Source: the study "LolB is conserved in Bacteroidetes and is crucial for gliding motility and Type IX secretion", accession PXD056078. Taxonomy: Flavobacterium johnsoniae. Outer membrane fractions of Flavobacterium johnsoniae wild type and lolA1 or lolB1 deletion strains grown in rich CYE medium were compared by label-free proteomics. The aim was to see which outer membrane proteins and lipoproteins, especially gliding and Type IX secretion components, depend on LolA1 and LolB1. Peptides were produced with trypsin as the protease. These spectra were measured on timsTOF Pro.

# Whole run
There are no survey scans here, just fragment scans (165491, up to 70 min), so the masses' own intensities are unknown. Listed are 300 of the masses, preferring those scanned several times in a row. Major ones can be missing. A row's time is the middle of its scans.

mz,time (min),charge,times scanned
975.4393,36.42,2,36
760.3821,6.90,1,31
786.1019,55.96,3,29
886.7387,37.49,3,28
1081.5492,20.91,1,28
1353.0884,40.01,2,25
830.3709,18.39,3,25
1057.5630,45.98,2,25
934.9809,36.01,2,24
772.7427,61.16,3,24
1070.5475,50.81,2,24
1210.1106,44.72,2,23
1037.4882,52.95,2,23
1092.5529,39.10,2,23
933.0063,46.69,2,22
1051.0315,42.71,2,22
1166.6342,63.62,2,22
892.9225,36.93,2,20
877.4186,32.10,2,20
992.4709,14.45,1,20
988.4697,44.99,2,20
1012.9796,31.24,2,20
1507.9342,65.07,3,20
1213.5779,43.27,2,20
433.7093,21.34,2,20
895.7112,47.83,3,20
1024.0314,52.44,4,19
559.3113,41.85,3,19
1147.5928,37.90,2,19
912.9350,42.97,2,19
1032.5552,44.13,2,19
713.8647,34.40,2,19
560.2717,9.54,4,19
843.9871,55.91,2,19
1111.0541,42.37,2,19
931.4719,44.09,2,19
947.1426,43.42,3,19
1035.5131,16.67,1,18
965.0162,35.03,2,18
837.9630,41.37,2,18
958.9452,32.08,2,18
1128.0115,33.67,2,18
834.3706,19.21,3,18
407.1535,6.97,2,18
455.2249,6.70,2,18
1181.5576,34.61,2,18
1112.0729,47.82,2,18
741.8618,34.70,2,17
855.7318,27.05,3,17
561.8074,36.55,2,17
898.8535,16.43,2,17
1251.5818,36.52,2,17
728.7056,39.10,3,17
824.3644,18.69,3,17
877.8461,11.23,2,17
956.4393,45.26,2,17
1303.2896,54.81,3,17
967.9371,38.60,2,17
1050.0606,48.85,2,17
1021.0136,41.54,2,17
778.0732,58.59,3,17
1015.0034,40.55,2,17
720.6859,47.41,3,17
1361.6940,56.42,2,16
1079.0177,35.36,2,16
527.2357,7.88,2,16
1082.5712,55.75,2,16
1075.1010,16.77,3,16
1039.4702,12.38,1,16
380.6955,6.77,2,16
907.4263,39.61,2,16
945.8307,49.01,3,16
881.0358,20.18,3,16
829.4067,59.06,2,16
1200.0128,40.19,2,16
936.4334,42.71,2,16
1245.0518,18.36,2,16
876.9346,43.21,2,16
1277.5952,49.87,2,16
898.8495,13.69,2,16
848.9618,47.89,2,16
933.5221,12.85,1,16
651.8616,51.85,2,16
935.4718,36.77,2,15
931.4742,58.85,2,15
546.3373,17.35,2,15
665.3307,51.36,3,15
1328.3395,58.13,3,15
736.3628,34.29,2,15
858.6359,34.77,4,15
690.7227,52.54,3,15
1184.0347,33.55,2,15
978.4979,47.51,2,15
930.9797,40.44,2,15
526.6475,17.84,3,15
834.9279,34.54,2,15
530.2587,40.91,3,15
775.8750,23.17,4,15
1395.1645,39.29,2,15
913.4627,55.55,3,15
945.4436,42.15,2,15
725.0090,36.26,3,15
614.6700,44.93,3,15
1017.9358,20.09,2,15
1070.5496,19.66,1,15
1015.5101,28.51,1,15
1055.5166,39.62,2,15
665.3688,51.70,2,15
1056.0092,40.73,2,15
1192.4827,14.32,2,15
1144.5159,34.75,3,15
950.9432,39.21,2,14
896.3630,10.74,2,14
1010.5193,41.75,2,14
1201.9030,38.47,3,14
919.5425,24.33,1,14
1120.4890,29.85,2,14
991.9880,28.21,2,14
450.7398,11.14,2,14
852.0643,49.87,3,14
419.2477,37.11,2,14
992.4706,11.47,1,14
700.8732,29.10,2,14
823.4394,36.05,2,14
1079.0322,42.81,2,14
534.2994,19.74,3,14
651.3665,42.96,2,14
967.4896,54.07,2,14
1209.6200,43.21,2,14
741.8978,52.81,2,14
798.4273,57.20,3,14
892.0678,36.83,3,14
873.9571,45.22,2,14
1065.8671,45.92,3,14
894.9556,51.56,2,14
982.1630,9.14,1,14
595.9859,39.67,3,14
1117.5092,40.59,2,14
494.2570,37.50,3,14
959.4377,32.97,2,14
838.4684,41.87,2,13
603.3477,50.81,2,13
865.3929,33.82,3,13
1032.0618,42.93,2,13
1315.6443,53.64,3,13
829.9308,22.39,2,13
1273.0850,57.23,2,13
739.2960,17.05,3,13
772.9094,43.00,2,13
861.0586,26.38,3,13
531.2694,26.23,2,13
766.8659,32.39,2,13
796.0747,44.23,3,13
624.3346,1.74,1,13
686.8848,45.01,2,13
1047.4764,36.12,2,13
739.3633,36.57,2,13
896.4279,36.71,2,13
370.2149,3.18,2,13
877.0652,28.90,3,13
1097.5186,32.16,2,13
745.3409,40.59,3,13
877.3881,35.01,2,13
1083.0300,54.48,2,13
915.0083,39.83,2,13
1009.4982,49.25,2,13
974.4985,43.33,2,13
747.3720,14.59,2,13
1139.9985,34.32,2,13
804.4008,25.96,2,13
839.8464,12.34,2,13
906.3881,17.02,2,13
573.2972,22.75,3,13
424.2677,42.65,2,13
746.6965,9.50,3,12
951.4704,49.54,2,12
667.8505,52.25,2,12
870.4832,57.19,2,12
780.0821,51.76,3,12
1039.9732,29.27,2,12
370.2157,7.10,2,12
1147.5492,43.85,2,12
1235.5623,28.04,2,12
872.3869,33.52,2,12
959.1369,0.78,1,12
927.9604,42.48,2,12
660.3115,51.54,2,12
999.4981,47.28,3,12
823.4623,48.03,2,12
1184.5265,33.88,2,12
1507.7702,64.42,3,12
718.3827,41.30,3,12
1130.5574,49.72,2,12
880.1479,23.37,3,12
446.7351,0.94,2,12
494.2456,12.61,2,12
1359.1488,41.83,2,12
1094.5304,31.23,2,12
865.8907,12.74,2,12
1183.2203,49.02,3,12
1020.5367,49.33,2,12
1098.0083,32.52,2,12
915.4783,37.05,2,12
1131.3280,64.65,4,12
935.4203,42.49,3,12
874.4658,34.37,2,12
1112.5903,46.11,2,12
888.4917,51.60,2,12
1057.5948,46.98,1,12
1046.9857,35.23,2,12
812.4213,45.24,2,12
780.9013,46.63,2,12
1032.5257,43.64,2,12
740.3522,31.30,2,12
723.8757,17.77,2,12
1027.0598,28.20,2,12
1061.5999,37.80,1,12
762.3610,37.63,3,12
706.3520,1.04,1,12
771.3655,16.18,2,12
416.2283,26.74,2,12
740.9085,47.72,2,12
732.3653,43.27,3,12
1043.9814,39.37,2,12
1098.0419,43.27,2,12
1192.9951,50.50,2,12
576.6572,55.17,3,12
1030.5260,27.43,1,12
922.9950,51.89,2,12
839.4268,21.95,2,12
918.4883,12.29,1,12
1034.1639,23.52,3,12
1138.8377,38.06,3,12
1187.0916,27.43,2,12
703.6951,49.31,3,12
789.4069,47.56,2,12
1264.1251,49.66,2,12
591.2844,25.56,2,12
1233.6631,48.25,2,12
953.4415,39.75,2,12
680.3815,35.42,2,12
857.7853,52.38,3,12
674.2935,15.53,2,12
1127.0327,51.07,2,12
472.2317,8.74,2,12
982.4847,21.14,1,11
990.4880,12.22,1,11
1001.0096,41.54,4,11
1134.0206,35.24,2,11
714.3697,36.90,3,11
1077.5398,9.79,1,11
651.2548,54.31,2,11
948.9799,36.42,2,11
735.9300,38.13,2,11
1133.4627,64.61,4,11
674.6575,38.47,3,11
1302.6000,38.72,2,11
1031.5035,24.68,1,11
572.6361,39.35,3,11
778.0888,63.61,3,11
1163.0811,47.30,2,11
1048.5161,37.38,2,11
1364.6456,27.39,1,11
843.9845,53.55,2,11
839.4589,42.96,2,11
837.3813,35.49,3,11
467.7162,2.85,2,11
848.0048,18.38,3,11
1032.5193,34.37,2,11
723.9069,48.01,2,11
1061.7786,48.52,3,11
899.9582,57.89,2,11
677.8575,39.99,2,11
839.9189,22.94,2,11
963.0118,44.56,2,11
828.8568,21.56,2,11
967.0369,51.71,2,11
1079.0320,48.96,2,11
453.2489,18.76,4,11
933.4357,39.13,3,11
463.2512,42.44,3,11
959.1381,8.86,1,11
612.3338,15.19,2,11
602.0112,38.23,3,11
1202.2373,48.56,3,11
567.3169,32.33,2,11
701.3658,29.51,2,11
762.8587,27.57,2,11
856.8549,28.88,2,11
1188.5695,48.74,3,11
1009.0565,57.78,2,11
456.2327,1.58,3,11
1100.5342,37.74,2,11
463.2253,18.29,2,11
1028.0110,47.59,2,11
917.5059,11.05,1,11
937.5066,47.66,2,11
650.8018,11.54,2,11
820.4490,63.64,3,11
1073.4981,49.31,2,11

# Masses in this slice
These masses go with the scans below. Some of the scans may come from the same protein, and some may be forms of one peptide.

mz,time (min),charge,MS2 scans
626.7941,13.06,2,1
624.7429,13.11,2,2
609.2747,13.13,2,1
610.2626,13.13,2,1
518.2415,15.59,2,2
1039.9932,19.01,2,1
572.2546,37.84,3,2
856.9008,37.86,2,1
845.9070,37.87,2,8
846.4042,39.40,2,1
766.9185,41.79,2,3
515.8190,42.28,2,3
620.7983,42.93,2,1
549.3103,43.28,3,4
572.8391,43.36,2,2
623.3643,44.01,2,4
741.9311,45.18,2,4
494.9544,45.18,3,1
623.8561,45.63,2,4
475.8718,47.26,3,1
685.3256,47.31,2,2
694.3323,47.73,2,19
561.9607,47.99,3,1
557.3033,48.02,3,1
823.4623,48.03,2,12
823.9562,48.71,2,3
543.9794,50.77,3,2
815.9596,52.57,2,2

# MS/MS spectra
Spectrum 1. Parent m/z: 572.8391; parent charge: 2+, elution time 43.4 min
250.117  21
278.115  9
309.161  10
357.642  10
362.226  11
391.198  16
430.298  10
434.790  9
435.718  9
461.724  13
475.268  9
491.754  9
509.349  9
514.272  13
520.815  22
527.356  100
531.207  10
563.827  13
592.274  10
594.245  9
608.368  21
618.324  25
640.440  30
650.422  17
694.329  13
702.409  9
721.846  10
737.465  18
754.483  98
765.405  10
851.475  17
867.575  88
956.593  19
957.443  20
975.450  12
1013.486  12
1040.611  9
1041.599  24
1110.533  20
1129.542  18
Assigned peaks:
430.30: y4+
527.36: y5+ +P
640.44: y6+ +I
754.48: y7+ +N
867.58: y8+ +L
278.12: b2+ +NY
391.20: b3+ +L
618.32: b5+ +NI
250.12: a2+
Best match: NYLNIPVLAK, probability 95%

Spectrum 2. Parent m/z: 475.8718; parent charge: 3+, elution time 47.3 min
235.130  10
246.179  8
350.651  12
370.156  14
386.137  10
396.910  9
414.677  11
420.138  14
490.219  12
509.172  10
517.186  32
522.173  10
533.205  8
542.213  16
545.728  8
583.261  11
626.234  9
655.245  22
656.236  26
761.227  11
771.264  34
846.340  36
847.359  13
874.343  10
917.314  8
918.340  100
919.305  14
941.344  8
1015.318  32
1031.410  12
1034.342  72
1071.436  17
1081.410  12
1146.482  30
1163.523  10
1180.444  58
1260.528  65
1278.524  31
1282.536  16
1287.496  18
Assigned peaks: no assignments
Best match: unidentified

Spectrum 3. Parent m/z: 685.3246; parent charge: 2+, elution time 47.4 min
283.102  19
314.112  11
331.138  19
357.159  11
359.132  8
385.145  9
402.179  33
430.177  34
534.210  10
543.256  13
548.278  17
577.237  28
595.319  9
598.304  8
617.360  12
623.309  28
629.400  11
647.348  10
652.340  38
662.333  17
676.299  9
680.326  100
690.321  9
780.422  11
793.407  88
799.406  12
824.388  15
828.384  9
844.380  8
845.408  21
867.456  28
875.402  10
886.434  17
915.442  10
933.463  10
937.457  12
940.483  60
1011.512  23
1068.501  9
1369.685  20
Assigned peaks:
623.31: y5+
680.33: y6+ +G
793.41: y7+ +L
940.48: y8+ +F
1011.51: y9+ +A
359.13: b4+
430.18: b5+ +A
577.24: b6+ +F
690.32: b7+ +L
331.14: a4+
402.18: a5+
283.10: int D[Dehydrated]GGA
Best match: FD[Dehydrated]GGAFLGDFDVK, probability 35%

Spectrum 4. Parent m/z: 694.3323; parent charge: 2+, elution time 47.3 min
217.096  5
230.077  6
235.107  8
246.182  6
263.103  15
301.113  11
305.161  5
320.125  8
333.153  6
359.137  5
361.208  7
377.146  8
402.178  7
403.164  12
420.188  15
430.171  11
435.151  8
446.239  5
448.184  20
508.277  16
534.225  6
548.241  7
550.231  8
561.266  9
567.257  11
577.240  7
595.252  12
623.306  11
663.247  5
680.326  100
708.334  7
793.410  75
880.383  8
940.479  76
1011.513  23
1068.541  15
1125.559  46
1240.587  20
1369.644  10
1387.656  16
Assigned peaks:
246.18: y2+ +VK
361.21: y3+ +D
508.28: y4+ +F
623.31: y5+ +D
680.33: y6+ +G
793.41: y7+ +L
940.48: y8+ +F
1011.51: y9+ +A
1068.54: y10+ +G
1125.56: y11+ +G
1240.59: y12+ +D
263.10: b2+ +FD
320.13: b3+ +G
377.15: b4+ +G
448.18: b5+ +A
595.25: b6+ +F
708.33: b7+ +L
880.38: b9+ +GD
359.14: b4-H2O+
430.17: b5-H2O+
577.24: b6-H2O+
235.11: a2+
420.19: a5+
567.26: a6+
1387.66: precursor+
230.08: int DGG
301.11: int DGGA
435.15: int GDFD
Best match: FDGGAFLGDFDVK, probability 99%

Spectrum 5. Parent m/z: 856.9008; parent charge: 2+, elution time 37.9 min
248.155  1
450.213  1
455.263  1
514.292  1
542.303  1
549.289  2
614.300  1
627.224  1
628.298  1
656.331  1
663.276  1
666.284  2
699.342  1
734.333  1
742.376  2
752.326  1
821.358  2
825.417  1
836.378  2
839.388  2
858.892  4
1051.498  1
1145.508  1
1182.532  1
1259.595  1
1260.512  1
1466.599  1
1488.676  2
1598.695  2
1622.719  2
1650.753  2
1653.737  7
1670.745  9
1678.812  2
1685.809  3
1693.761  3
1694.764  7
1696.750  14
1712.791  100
Assigned peaks:
450.21: y4+
549.29: y5+ +V
455.26: b5+
542.30: b6+ +S
656.33: b7+ +N
734.33: y14-H2O++
1712.79: precursor+
Best match: GGLNLSNWAGGDVSDTK + a sodium ion in place of a proton (+21.982 Da) (site open), probability 40%

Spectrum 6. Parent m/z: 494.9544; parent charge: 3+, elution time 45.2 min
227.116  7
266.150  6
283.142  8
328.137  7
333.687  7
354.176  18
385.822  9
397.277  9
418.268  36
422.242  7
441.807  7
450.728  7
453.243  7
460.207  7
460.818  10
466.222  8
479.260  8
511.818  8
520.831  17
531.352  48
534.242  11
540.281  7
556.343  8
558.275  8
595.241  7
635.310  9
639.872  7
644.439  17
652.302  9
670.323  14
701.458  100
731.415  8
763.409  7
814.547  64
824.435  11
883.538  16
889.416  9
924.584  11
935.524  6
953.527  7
Assigned peaks:
418.27: y4+
531.35: y5+ +L
644.44: y6+ +I
701.46: y7+ +G
814.55: y8+ +L
924.58: y9-H2O+
511.82: y10-NH3++
639.87: y13-H2O++
652.30: b7-NH3+
283.14: int GPQ
354.18: int AGPQ
Best match: SVEAGPQLGILLSAK, probability 90%

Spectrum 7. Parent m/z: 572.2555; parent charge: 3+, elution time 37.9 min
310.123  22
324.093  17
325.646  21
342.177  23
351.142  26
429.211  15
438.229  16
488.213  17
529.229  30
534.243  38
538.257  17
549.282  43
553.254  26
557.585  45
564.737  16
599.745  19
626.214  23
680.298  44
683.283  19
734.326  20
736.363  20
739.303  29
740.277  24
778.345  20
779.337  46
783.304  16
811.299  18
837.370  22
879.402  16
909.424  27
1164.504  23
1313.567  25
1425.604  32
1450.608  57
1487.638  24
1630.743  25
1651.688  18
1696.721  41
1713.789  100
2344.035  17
Assigned peaks: no assignments
Best match: no confident match

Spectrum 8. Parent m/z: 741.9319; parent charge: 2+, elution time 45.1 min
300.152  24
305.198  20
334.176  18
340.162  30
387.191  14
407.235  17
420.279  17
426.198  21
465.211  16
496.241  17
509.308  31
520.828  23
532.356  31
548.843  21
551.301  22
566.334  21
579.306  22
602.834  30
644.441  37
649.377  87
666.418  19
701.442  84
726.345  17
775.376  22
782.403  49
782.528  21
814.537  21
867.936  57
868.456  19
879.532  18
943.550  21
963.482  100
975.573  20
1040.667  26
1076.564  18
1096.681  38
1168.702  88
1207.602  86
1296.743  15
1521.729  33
Same neutral mass as scan 6, at another charge and at about the same time. The peaks in common include scan 6's y6+, y7+ and y8+.
Assigned peaks:
644.44: y6+
701.44: y7+ +G
814.54: y8+ +L
1096.68: y11+ +GPQ
548.84: y11++
1296.74: y13+ +EA
387.19: b4+
782.40: b8+
426.20: b5-H2O+
509.31: int PQLGI
Best match: SVEAGPQLGILLSAK, probability 60%

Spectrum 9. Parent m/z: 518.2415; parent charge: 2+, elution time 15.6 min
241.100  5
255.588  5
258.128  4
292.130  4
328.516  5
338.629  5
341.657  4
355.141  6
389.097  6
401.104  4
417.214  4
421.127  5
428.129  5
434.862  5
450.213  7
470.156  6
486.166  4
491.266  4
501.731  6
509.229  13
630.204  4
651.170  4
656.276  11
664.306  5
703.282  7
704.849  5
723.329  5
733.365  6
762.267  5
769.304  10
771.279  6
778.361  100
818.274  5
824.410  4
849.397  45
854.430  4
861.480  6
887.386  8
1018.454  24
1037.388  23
Assigned peaks:
450.21: y4+
664.31: y6+ +DV
778.36: y8+ +GG
849.40: y9+ +A
258.13: b2+ +WA
509.23: precursor-H2O++
Best match: WAGGDVSDTK, probability 70%

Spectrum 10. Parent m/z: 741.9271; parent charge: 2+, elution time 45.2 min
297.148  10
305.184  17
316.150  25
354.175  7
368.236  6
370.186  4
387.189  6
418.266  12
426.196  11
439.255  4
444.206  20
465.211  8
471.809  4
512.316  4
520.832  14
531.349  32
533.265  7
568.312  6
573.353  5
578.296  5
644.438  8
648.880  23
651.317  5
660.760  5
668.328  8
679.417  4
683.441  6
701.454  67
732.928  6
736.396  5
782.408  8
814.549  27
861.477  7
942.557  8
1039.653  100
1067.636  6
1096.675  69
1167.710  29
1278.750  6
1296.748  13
The same neutral mass as scan 6, at another charge and at about the same time. Shared peaks include scan 6's y4+, y5+, y6+, y7+ and y8+.
Assigned peaks:
305.18: y3+ +SAK
418.27: y4+ +L
531.35: y5+ +L
644.44: y6+ +I
701.45: y7+ +G
814.55: y8+ +L
471.81: y9++ +Q
1039.65: y10+ +P
1096.68: y11+ +G
1167.71: y12+ +A
1296.75: y13+ +E
648.88: y13++
316.15: b3+ +SVE
387.19: b4+ +A
444.21: b5+ +G
782.41: b8+ +PQL
683.44: y7-H2O+
1278.75: y13-H2O+
426.20: b5-H2O+
651.32: b7-H2O+
732.93: precursor-H2O++
354.18: int AGPQ
Best match: SVEAGPQLGILLSAK, probability 99%

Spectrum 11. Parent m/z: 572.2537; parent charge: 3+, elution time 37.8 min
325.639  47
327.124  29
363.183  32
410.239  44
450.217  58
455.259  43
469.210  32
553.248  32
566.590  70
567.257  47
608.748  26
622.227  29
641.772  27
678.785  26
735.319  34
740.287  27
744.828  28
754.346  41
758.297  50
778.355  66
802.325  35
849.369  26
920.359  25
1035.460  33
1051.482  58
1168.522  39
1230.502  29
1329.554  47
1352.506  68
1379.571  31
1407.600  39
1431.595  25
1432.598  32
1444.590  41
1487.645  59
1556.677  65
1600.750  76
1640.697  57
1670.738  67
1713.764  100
Assigned peaks:
363.18: y3+ +DTK
450.22: y4+ +S
802.33: y8+
1487.65: y14+
1600.75: y15+ +L
553.25: y16+++ +G
455.26: b5+
678.79: y13-NH3++
735.32: y14-H2O++
1640.70: y16-NH3+
566.59: precursor-NH3+++
Best match: GGLNLSNWAGGDVSDTK plus an aluminium ion in place of three protons (+23.958 Da), site not determined, probability 40%

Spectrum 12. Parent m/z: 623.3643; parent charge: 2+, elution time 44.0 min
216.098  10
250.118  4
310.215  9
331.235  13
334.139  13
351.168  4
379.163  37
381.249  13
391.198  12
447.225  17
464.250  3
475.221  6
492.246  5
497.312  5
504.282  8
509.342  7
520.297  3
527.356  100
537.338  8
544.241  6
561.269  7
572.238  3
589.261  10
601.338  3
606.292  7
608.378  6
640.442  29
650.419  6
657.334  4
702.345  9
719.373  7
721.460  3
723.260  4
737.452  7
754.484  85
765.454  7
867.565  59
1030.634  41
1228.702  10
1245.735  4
Relative to scan 1, the neutral mass is about 101.05 Da heavier. Recurring here: scan 1's y5+, y6+, y7+ and y8+. Moved by the same mass: scan 1's b2+ to 379.16 (b3+ here), b3+ to 492.25 (b4+ here), b5+ to 719.37 (b6+ here).
Assigned peaks:
331.24: y3+ +LAK
527.36: y5+ +PV
640.44: y6+ +I
754.48: y7+ +N
867.57: y8+ +L
1030.63: y9+ +Y
216.10: b2+ +TN
379.16: b3+ +Y
492.25: b4+ +L
606.29: b5+ +N
719.37: b6+ +I
737.45: y7-NH3+
475.22: b4-NH3+
589.26: b5-NH3+
702.35: b6-NH3+
351.17: a3+
464.25: a4+
310.22: int IPV
381.25: int PVLA
391.20: int NYL
504.28: int YLNI
Best match: TNYLNIPVLAK, probability 99%

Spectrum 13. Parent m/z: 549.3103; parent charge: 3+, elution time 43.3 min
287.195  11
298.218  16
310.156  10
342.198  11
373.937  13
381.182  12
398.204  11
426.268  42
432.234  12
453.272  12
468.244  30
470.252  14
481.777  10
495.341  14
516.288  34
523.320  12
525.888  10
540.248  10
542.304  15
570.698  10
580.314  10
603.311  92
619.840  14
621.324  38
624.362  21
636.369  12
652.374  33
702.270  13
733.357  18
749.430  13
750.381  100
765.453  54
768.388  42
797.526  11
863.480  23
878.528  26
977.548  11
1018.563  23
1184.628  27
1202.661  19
Assigned peaks:
621.32: y6+
768.39: y7+ +F
298.22: b3+ +LAI
426.27: b4+ +Q
523.32: b5+ +P
652.37: b6+ +E
765.45: b7+ +L
878.53: b8+ +L
603.31: y6-H2O+
750.38: y7-H2O+
432.23: y8-H2O++
977.55: y9-NH3+
1202.66: y11-H2O+
453.27: int PELL
468.24: int IQPE
Best match: LAIQPELLFSTQGTK, probability 99%

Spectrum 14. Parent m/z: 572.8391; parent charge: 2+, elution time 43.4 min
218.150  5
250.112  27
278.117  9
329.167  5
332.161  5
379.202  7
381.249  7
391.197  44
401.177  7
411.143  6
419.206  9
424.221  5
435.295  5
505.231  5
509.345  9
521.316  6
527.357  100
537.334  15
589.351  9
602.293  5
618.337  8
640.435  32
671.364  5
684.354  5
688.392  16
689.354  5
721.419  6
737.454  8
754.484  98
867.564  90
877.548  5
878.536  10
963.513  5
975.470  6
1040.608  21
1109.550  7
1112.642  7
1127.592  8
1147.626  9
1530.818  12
Same precursor as scan 1 and at about the same time. Recurring here: that scan's b2+, b3+, y5+, y6+, y7+ and y8+.
Assigned peaks:
218.15: y2+ +AK
527.36: y5+ +PVL
640.44: y6+ +I
754.48: y7+ +N
867.56: y8+ +L
278.12: b2+ +NY
391.20: b3+ +L
505.23: b4+ +N
737.45: y7-NH3+
381.25: int PVLA
Best match: NYLNIPVLAK, probability 95%

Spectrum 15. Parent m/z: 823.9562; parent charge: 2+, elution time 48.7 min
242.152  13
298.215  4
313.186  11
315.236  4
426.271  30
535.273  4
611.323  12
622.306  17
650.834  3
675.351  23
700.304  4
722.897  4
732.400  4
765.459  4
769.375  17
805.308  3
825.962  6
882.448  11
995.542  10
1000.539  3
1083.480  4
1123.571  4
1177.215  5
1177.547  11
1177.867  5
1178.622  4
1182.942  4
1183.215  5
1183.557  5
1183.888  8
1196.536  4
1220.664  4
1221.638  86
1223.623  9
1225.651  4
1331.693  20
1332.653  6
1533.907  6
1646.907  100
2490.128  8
Against scan 13, this peptide measures about 0.99 Da heavier. The peaks in common include scan 13's b3+, b4+ and b7+. Moved by the same mass: that scan's y6+ to 622.31, y7+ to 769.38.
Assigned peaks:
535.27: y5+
622.31: y6+ +S
769.38: y7+ +F
995.54: y9+ +LL
1221.64: y11+ +PE
611.32: y11++
675.35: y12++ +Q
298.22: b3+ +LAI
426.27: b4+ +Q
765.46: b7+ +PEL
1331.69: y12-H2O+
1646.91: precursor+
242.15: int IQ
313.19: int AIQ
Best match: LAIQPELLFSTQ[Deamidated]GTK, probability 95%

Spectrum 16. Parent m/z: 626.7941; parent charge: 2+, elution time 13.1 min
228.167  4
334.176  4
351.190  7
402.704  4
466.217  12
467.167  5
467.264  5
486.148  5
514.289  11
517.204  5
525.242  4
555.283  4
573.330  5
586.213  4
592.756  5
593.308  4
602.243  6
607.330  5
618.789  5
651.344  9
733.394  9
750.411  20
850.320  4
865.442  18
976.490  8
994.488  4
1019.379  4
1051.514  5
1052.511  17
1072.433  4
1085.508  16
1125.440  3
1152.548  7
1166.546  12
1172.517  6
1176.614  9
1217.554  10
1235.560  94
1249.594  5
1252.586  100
Assigned peaks:
651.34: y5+
750.41: y6+ +V
865.44: y7+ +D
994.49: y8+ +E
1051.51: y9+ +G
602.24: b6+
334.18: y3-NH3+
733.39: y6-NH3+
976.49: y8-H2O+
486.15: b5-NH3+
1252.59: precursor+
Best match: SNGEDVK[Carbamidomethyl]DGFK, probability 65%

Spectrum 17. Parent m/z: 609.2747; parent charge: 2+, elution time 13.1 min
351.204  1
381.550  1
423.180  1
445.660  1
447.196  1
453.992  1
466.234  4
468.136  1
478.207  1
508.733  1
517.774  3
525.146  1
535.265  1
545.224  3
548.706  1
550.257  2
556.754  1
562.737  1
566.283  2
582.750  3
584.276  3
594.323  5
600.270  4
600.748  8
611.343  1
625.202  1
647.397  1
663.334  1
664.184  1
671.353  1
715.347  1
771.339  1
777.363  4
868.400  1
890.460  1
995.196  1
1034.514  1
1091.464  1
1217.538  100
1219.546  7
Assigned peaks:
351.20: y3+ +GFK
466.23: y4+ +D
594.32: y5+ +K
508.73: y9++
525.15: b5+
556.75: y10-H2O++
600.27: precursor-H2O++
1217.54: precursor+
Best match: SNGEDVKDGFK with a sodium ion in place of a proton (+21.982 Da) (unlocalised), probability 40%

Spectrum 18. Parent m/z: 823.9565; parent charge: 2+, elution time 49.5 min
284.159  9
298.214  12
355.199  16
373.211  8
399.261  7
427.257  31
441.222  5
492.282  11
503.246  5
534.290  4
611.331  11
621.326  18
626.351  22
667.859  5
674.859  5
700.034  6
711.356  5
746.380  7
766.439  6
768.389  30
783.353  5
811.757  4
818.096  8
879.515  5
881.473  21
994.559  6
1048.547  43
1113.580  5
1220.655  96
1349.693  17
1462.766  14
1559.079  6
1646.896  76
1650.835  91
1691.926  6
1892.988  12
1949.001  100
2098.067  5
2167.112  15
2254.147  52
Relative to scan 13, the neutral mass is about 0.99 Da heavier. The peaks in common include that scan's b3+, y6+ and y7+. Shifted by that mass: that scan's b4+ to 427.26, b7+ to 766.44, b8+ to 879.52.
Assigned peaks:
534.29: y5+
621.33: y6+ +S
768.39: y7+ +F
881.47: y8+ +L
994.56: y9+ +L
1220.66: y11+ +PE
1349.69: y12+ +Q[Deamidated]
1462.77: y13+ +I
298.21: b3+ +LAI
427.26: b4+ +Q[Deamidated]
766.44: b7+ +PEL
879.52: b8+ +L
399.26: a4+
1646.90: precursor+
Best match: LAIQ[Deamidated]PELLFSTQGTK, probability 99%

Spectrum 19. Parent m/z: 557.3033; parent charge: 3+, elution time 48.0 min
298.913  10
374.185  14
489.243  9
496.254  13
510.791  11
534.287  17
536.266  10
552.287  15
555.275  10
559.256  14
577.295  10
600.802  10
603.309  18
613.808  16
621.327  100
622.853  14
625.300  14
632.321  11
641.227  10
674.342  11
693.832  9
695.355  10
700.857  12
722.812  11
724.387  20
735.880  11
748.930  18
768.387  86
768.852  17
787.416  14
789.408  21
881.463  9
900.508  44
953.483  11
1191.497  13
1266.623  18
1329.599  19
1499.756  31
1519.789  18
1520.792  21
Assigned peaks:
534.29: y5+
768.39: y7+ +FS
881.46: y8+ +L
789.41: b7+
603.31: y6-H2O+
613.81: y11-H2O++
Best match: LAIQPELLFSTQGTK with an aluminium ion in place of three protons (+23.958 Da); the site is not settled, probability 40%

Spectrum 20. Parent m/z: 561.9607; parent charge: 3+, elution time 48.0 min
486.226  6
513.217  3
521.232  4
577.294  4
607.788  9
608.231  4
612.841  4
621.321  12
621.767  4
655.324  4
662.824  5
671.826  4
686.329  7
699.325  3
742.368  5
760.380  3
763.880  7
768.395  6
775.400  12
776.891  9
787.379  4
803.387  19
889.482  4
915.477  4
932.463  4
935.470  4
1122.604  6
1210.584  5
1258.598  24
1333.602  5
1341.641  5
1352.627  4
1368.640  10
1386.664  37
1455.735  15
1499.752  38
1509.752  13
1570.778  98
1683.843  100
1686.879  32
Against scan 13, the neutral mass is about 37.95 Da heavier. Recurring here: that scan's y6+ and y7+. Shifted by that mass: scan 13's b7+ to 803.39.
Assigned peaks:
621.32: y6+
768.40: y7+ +F
1258.60: y11+
1386.66: y12+ +Q
1499.75: y13+ +I
1570.78: y14+ +A
803.39: b7+
1368.64: y12-H2O+
776.89: y14-H2O++
775.40: a7+
Best match: LAIQPELLFSTQGTK + a calcium ion in place of two protons (+37.947 Da) (site open), probability 90%

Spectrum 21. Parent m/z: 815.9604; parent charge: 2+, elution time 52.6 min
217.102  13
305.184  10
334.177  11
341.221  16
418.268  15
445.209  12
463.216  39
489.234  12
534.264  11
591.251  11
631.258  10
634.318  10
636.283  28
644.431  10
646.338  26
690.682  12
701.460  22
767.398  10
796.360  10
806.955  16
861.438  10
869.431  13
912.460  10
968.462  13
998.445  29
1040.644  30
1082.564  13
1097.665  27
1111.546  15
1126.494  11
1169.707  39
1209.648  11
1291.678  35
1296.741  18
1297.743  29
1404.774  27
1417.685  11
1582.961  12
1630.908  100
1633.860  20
Relative to scan 6, the neutral mass is about 148.06 Da heavier. Recurring here: that scan's y4+, y6+ and y7+.
Assigned peaks:
305.18: y3+ +SAK
418.27: y4+ +L
644.43: y6+ +IL
701.46: y7+ +G
1040.64: y10+ +PQ[Deamidated]L
1097.67: y11+ +G
1297.74: y13+ +EA
334.18: b3+ +FSV
463.22: b4+ +E
534.26: b5+ +A
217.10: b2-H2O+
445.21: b4-H2O+
912.46: b9-H2O+
1082.56: b11-H2O+
806.96: precursor-H2O++
1630.91: precursor+
Best match: FSVEAGPQ[Deamidated]LGILLSAK, probability 95%

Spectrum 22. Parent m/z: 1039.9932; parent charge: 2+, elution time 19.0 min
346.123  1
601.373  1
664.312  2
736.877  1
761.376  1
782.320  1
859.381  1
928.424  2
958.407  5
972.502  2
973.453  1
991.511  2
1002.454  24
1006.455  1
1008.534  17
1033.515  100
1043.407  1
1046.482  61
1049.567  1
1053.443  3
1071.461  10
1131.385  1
Assigned peaks: no assignments
Best match: unidentified

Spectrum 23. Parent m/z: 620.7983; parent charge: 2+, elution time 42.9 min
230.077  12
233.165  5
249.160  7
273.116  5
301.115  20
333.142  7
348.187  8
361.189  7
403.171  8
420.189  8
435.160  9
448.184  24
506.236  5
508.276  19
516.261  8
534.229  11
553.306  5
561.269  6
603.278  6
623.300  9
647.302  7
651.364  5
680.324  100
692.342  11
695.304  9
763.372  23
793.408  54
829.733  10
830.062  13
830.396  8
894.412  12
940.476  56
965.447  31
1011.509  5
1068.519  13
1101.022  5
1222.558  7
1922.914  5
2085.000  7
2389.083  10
Against scan 4, the neutral mass is about 147.07 Da lighter. The peaks in common include scan 4's y4+, y5+, y6+, y7+, y8+, y9+ and y10+. Shifted by that mass: that scan's b4+ to 230.08 (b3+ here), b5+ to 301.12 (b4+ here), b6+ to 448.18 (b5+ here), b7+ to 561.27 (b6+ here).
Assigned peaks:
508.28: y4+
623.30: y5+ +D
680.32: y6+ +G
793.41: y7+ +L
940.48: y8+ +F
1011.51: y9+ +A
1068.52: y10+ +G
230.08: b3+ +DGG
301.12: b4+ +A
448.18: b5+ +F
561.27: b6+ +L
420.19: a5+
Best match: DGGAFLGDFDVK, probability 99%

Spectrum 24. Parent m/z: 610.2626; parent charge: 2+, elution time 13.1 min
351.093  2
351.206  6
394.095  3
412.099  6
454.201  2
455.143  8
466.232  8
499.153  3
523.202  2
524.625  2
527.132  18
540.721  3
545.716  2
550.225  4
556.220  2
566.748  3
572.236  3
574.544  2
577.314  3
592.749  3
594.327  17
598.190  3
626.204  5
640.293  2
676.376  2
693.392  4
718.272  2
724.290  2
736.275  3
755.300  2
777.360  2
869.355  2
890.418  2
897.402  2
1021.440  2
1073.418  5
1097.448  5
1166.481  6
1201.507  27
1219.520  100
Assigned peaks:
351.21: y3+ +GFK
466.23: y4+ +D
594.33: y5+ +K
693.39: y6+ +V
566.75: y10++
412.10: b4+
527.13: b5+ +D
626.20: b6+ +V
1073.42: b10+
676.38: y6-NH3+
394.10: b4-H2O+
736.28: b7-H2O+
1219.52: precursor+
Best match: SNGEDVKDGFK, carrying an aluminium ion in place of three protons (+23.958 Da) at an undetermined site, probability 90%

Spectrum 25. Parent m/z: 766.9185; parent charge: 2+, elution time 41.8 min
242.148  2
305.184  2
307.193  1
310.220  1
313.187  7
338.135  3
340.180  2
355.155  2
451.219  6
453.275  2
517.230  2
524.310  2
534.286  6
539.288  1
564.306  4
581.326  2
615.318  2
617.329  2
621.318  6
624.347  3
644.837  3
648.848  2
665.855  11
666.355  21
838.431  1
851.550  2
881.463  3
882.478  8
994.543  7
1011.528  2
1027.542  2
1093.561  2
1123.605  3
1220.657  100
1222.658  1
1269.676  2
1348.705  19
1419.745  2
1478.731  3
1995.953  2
Against scan 13, the neutral mass is about 113.09 Da lighter. Recurring here: scan 13's y6+. Moved by the same mass: scan 13's b4+ to 313.19 (b3+ here), b6+ to 539.29 (b5+ here).
Assigned peaks:
305.18: y3+ +GTK
534.29: y5+ +TQ
621.32: y6+ +S
881.46: y8+ +LF
994.54: y9+ +L
1123.61: y10+ +E
1220.66: y11+ +P
1348.71: y12+ +Q
313.19: b3+ +AIQ
539.29: b5+ +PE
665.86: y12-H2O++
666.36: y12-NH3++
242.15: int IQ
Best match: AIQPELLFSTQGTK, probability 99%

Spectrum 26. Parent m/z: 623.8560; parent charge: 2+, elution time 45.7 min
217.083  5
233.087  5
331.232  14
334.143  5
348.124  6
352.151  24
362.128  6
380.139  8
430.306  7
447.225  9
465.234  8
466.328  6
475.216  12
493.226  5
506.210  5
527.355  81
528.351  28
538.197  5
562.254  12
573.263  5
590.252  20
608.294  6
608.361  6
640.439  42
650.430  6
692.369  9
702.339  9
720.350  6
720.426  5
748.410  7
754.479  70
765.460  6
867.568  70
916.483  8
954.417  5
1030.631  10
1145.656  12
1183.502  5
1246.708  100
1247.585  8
Compared with scan 12, this peptide measures about 0.98 Da heavier. Shared peaks include scan 12's y3+, y5+, y6+, y7+, y8+ and y9+. Shifted by that mass: that scan's b2+ to 217.08, b3+ to 380.14, b4+ to 493.23, b6+ to 720.35.
Assigned peaks:
331.23: y3+ +LAK
430.31: y4+ +V
527.36: y5+ +P
640.44: y6+ +I
754.48: y7+ +N
867.57: y8+ +L
1030.63: y9+ +Y
1145.66: y10+ +N[Deamidated]
217.08: b2+ +TN[Deamidated]
380.14: b3+ +Y
493.23: b4+ +L
720.35: b6+ +NI
916.48: b8+ +PV
362.13: b3-H2O+
475.22: b4-H2O+
590.25: b5-NH3+
702.34: b6-H2O+
352.15: a3+
465.23: a4+
1246.71: precursor+
Best match: TN[Deamidated]YLNIPVLAK, probability 99%

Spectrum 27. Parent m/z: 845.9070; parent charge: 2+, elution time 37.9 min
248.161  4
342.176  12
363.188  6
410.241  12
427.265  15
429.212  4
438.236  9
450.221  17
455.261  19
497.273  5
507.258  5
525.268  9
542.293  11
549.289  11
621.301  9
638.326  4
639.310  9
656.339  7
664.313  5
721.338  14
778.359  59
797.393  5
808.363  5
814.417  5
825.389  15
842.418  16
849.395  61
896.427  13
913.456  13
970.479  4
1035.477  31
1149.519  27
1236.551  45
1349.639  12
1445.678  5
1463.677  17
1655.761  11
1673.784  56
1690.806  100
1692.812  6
Assigned peaks:
248.16: y2+ +TK
363.19: y3+ +D
450.22: y4+ +S
549.29: y5+ +V
664.31: y6+ +D
721.34: y7+ +G
778.36: y8+ +G
849.40: y9+ +A
1035.48: y10+ +W
1149.52: y11+ +N
1236.55: y12+ +S
1349.64: y13+ +L
1463.68: y14+ +N
342.18: b4+
455.26: b5+ +L
542.29: b6+ +S
656.34: b7+ +N
842.42: b8+ +W
913.46: b9+ +A
970.48: b10+ +G
1445.68: y14-H2O+
438.24: b5-NH3+
525.27: b6-NH3+
638.33: b7-H2O+
639.31: b7-NH3+
825.39: b8-NH3+
896.43: b9-NH3+
427.27: a5+
814.42: a8+
1690.81: precursor+
429.21: int NLSN
Best match: GGLNLSNWAGGDVSDTK, probability 99%

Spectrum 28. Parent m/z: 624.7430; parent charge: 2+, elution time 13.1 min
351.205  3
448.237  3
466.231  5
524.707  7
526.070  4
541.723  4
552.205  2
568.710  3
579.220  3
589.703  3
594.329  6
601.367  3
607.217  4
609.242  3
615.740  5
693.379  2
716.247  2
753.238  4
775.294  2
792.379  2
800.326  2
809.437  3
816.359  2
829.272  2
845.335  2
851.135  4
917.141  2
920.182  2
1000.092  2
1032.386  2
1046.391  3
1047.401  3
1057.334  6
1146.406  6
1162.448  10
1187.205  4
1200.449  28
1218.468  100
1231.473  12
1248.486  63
Assigned peaks:
351.21: y3+ +GFK
466.23: y4+ +D
594.33: y5+ +K
1047.40: y9+
615.74: precursor-H2O++
Best match: SNGEDVKDGFK, carrying an iron(III) ion in place of three protons (+52.911 Da) at an undetermined site, probability 40%

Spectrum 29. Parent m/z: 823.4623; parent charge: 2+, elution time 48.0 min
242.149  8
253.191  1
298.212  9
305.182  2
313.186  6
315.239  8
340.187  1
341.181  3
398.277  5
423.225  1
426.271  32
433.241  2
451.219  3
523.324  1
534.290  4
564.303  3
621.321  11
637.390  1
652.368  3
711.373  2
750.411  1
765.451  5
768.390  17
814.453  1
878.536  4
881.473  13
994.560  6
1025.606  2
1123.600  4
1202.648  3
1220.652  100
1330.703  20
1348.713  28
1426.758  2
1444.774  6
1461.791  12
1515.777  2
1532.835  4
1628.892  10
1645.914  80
The same neutral mass as scan 13, in a different charge state, but 5 min later. The peaks in common include that scan's b3+, b4+, b5+, b6+, b7+, b8+, y6+ and y7+.
Assigned peaks:
305.18: y3+ +GTK
433.24: y4+ +Q
534.29: y5+ +T
621.32: y6+ +S
768.39: y7+ +F
881.47: y8+ +L
994.56: y9+ +L
1123.60: y10+ +E
1220.65: y11+ +P
1348.71: y12+ +Q
1461.79: y13+ +I
1532.84: y14+ +A
298.21: b3+ +LAI
426.27: b4+ +Q
523.32: b5+ +P
652.37: b6+ +E
765.45: b7+ +L
878.54: b8+ +L
1025.61: b9+ +F
1202.65: y11-H2O+
1330.70: y12-H2O+
1444.77: y13-NH3+
398.28: a4+
814.45: precursor-H2O++
1645.91: precursor+
242.15: int IQ
313.19: int AIQ
340.19: int PEL
Best match: LAIQPELLFSTQGTK, probability 99%

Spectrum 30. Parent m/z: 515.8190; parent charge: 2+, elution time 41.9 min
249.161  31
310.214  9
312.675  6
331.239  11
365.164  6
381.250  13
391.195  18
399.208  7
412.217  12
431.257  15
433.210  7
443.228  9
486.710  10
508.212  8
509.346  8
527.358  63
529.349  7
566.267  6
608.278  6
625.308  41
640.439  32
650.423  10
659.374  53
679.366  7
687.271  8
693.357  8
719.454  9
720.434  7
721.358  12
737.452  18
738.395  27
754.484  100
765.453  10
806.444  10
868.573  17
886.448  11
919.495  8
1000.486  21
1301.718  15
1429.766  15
Against scan 1, this peptide measures about 114.04 Da lighter. Shared peaks include that scan's y5+, y6+ and y7+.
Assigned peaks:
331.24: y3+ +LAK
527.36: y5+ +PV
640.44: y6+ +I
754.48: y7+ +N
391.20: b3+ +YLN
737.45: y7-NH3+
249.16: a2+
310.21: int IPV
381.25: int PVLA
Best match: YLNIPVLAK, probability 95%

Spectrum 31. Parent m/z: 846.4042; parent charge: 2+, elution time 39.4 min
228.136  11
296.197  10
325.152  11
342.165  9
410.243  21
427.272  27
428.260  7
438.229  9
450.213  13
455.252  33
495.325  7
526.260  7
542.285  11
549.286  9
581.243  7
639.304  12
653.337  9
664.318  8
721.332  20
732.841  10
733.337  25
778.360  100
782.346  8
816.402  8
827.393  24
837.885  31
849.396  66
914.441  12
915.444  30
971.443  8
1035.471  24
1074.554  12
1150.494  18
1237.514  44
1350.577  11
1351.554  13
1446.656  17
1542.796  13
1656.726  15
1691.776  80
Relative to scan 27, the neutral mass is about 0.99 Da heavier. Recurring here: that scan's b6+, y4+, y5+, y6+, y7+, y8+, y9+ and y10+. Shifted by that mass: that scan's b9+ to 914.44, y11+ to 1150.49.
Assigned peaks:
450.21: y4+
549.29: y5+ +V
664.32: y6+ +D
721.33: y7+ +G
778.36: y8+ +G
849.40: y9+ +A
1035.47: y10+ +W
1150.49: y11+ +N[Deamidated]
1237.51: y12+ +S
732.84: y14++ +NL
228.14: b3+ +GGL
542.29: b6+ +NLS
914.44: b9+ +N[Deamidated]WA
971.44: b10+ +G
1446.66: y14-H2O+
325.15: b4-NH3+
438.23: b5-NH3+
639.30: b7-H2O+
837.89: precursor-NH3++
1691.78: precursor+
Best match: GGLNLSN[Deamidated]WAGGDVSDTK, probability 99%

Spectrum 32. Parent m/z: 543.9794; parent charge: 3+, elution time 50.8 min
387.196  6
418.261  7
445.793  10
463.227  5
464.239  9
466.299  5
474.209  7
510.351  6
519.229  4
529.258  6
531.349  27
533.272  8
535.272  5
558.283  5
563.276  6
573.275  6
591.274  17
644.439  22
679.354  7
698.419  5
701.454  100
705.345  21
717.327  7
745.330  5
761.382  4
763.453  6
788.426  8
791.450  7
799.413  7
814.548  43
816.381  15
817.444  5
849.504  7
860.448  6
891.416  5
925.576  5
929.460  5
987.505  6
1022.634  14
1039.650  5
Compared with scan 21, the neutral mass is about 0.99 Da lighter. Shared peaks include that scan's b4+, y4+, y6+ and y7+. Shifted by that mass: scan 21's y10+ to 1039.65.
Assigned peaks:
418.26: y4+
531.35: y5+ +L
644.44: y6+ +I
701.45: y7+ +G
814.55: y8+ +L
1039.65: y10+ +PQ
698.42: y14++
463.23: b4+
591.27: b6+ +AG
816.38: b8+ +PQ
929.46: b9+ +L
925.58: y9-NH3+
1022.63: y10-NH3+
573.28: b6-H2O+
Best match: FSVEAGPQLGILLSAK, probability 99%

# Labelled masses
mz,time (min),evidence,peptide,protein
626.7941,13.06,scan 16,SNGEDVK[Carbamidomethyl]DGFK (uncertain),"Outer membrane protein beta-barrel domain-containing protein (A5FNR0), if the peptide is right"
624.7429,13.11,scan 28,SNGEDVKDGFK with an iron(III) ion in place of three protons (+52.911 Da); the site is not settled (only a guess),"Outer membrane protein beta-barrel domain-containing protein (A5FNR0), if the peptide is right"
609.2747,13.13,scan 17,"SNGEDVKDGFK, carrying a sodium ion in place of a proton (+21.982 Da) at an undetermined site (only a guess)","Outer membrane protein beta-barrel domain-containing protein (A5FNR0), if the peptide is right"
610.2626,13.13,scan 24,"SNGEDVKDGFK, carrying an aluminium ion in place of three protons (+23.958 Da) at an undetermined site",Outer membrane protein beta-barrel domain-containing protein (A5FNR0)
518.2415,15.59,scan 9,WAGGDVSDTK (uncertain),"Outer membrane protein beta-barrel domain-containing protein (A5FNR0), if the peptide is right"
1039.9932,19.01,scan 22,unlabelled,-
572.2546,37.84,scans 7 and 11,GGLNLSNWAGGDVSDTK + an aluminium ion in place of three protons (+23.958 Da) (site open) (only a guess),"Outer membrane protein beta-barrel domain-containing protein (A5FNR0), if the peptide is right"
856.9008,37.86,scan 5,"GGLNLSNWAGGDVSDTK and a sodium ion in place of a proton (+21.982 Da), position not fixed by the fragments (only a guess)","Outer membrane protein beta-barrel domain-containing protein (A5FNR0), if the peptide is right"
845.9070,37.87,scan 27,GGLNLSNWAGGDVSDTK,Outer membrane protein beta-barrel domain-containing protein (A5FNR0)
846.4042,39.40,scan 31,GGLNLSN[Deamidated]WAGGDVSDTK,Outer membrane protein beta-barrel domain-containing protein (A5FNR0)
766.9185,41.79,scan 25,AIQPELLFSTQGTK,Outer membrane protein beta-barrel domain-containing protein (A5FNR0)
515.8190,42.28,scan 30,YLNIPVLAK,Outer membrane protein beta-barrel domain-containing protein (A5FNR0)
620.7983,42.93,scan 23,DGGAFLGDFDVK,Outer membrane protein beta-barrel domain-containing protein (A5FNR0)
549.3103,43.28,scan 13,LAIQPELLFSTQGTK,Outer membrane protein beta-barrel domain-containing protein (A5FNR0)
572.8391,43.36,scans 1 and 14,NYLNIPVLAK,Outer membrane protein beta-barrel domain-containing protein (A5FNR0)
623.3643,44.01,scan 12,TNYLNIPVLAK,Outer membrane protein beta-barrel domain-containing protein (A5FNR0)
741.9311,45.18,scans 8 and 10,SVEAGPQLGILLSAK,Outer membrane protein beta-barrel domain-containing protein (A5FNR0)
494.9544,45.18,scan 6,SVEAGPQLGILLSAK,Outer membrane protein beta-barrel domain-containing protein (A5FNR0)
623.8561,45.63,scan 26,TN[Deamidated]YLNIPVLAK,Outer membrane protein beta-barrel domain-containing protein (A5FNR0)
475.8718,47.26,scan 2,unlabelled,-
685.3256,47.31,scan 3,FD[Dehydrated]GGAFLGDFDVK (only a guess),"Outer membrane protein beta-barrel domain-containing protein (A5FNR0), if the peptide is right"
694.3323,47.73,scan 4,FDGGAFLGDFDVK,Outer membrane protein beta-barrel domain-containing protein (A5FNR0)
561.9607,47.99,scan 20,LAIQPELLFSTQGTK with a calcium ion in place of two protons (+37.947 Da); the site is not settled,Outer membrane protein beta-barrel domain-containing protein (A5FNR0)
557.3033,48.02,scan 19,"LAIQPELLFSTQGTK plus an aluminium ion in place of three protons (+23.958 Da), site not determined (only a guess)","Outer membrane protein beta-barrel domain-containing protein (A5FNR0), if the peptide is right"
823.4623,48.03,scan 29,LAIQPELLFSTQGTK,Outer membrane protein beta-barrel domain-containing protein (A5FNR0)
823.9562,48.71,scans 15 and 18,LAIQ[Deamidated]PELLFSTQGTK,Outer membrane protein beta-barrel domain-containing protein (A5FNR0)
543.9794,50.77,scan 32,FSVEAGPQLGILLSAK,Outer membrane protein beta-barrel domain-containing protein (A5FNR0)
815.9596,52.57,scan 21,FSVEAGPQ[Deamidated]LGILLSAK,Outer membrane protein beta-barrel domain-containing protein (A5FNR0)

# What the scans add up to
- Scans 1, 4, 6, 10, 12, 13, 14, 15, 18, 20, 21, 23, 24, 25, 26, 27, 29, 30, 31 and 32: 11 peptides of Outer membrane protein beta-barrel domain-containing protein (Fjoh_0125, A5FNR0). These scans cover residues 28-44, 63-101 and 108-134 of its 194 residues. Scans 3, 5, 8, 9, 11, 16, 17, 19 and 28 may belong here too.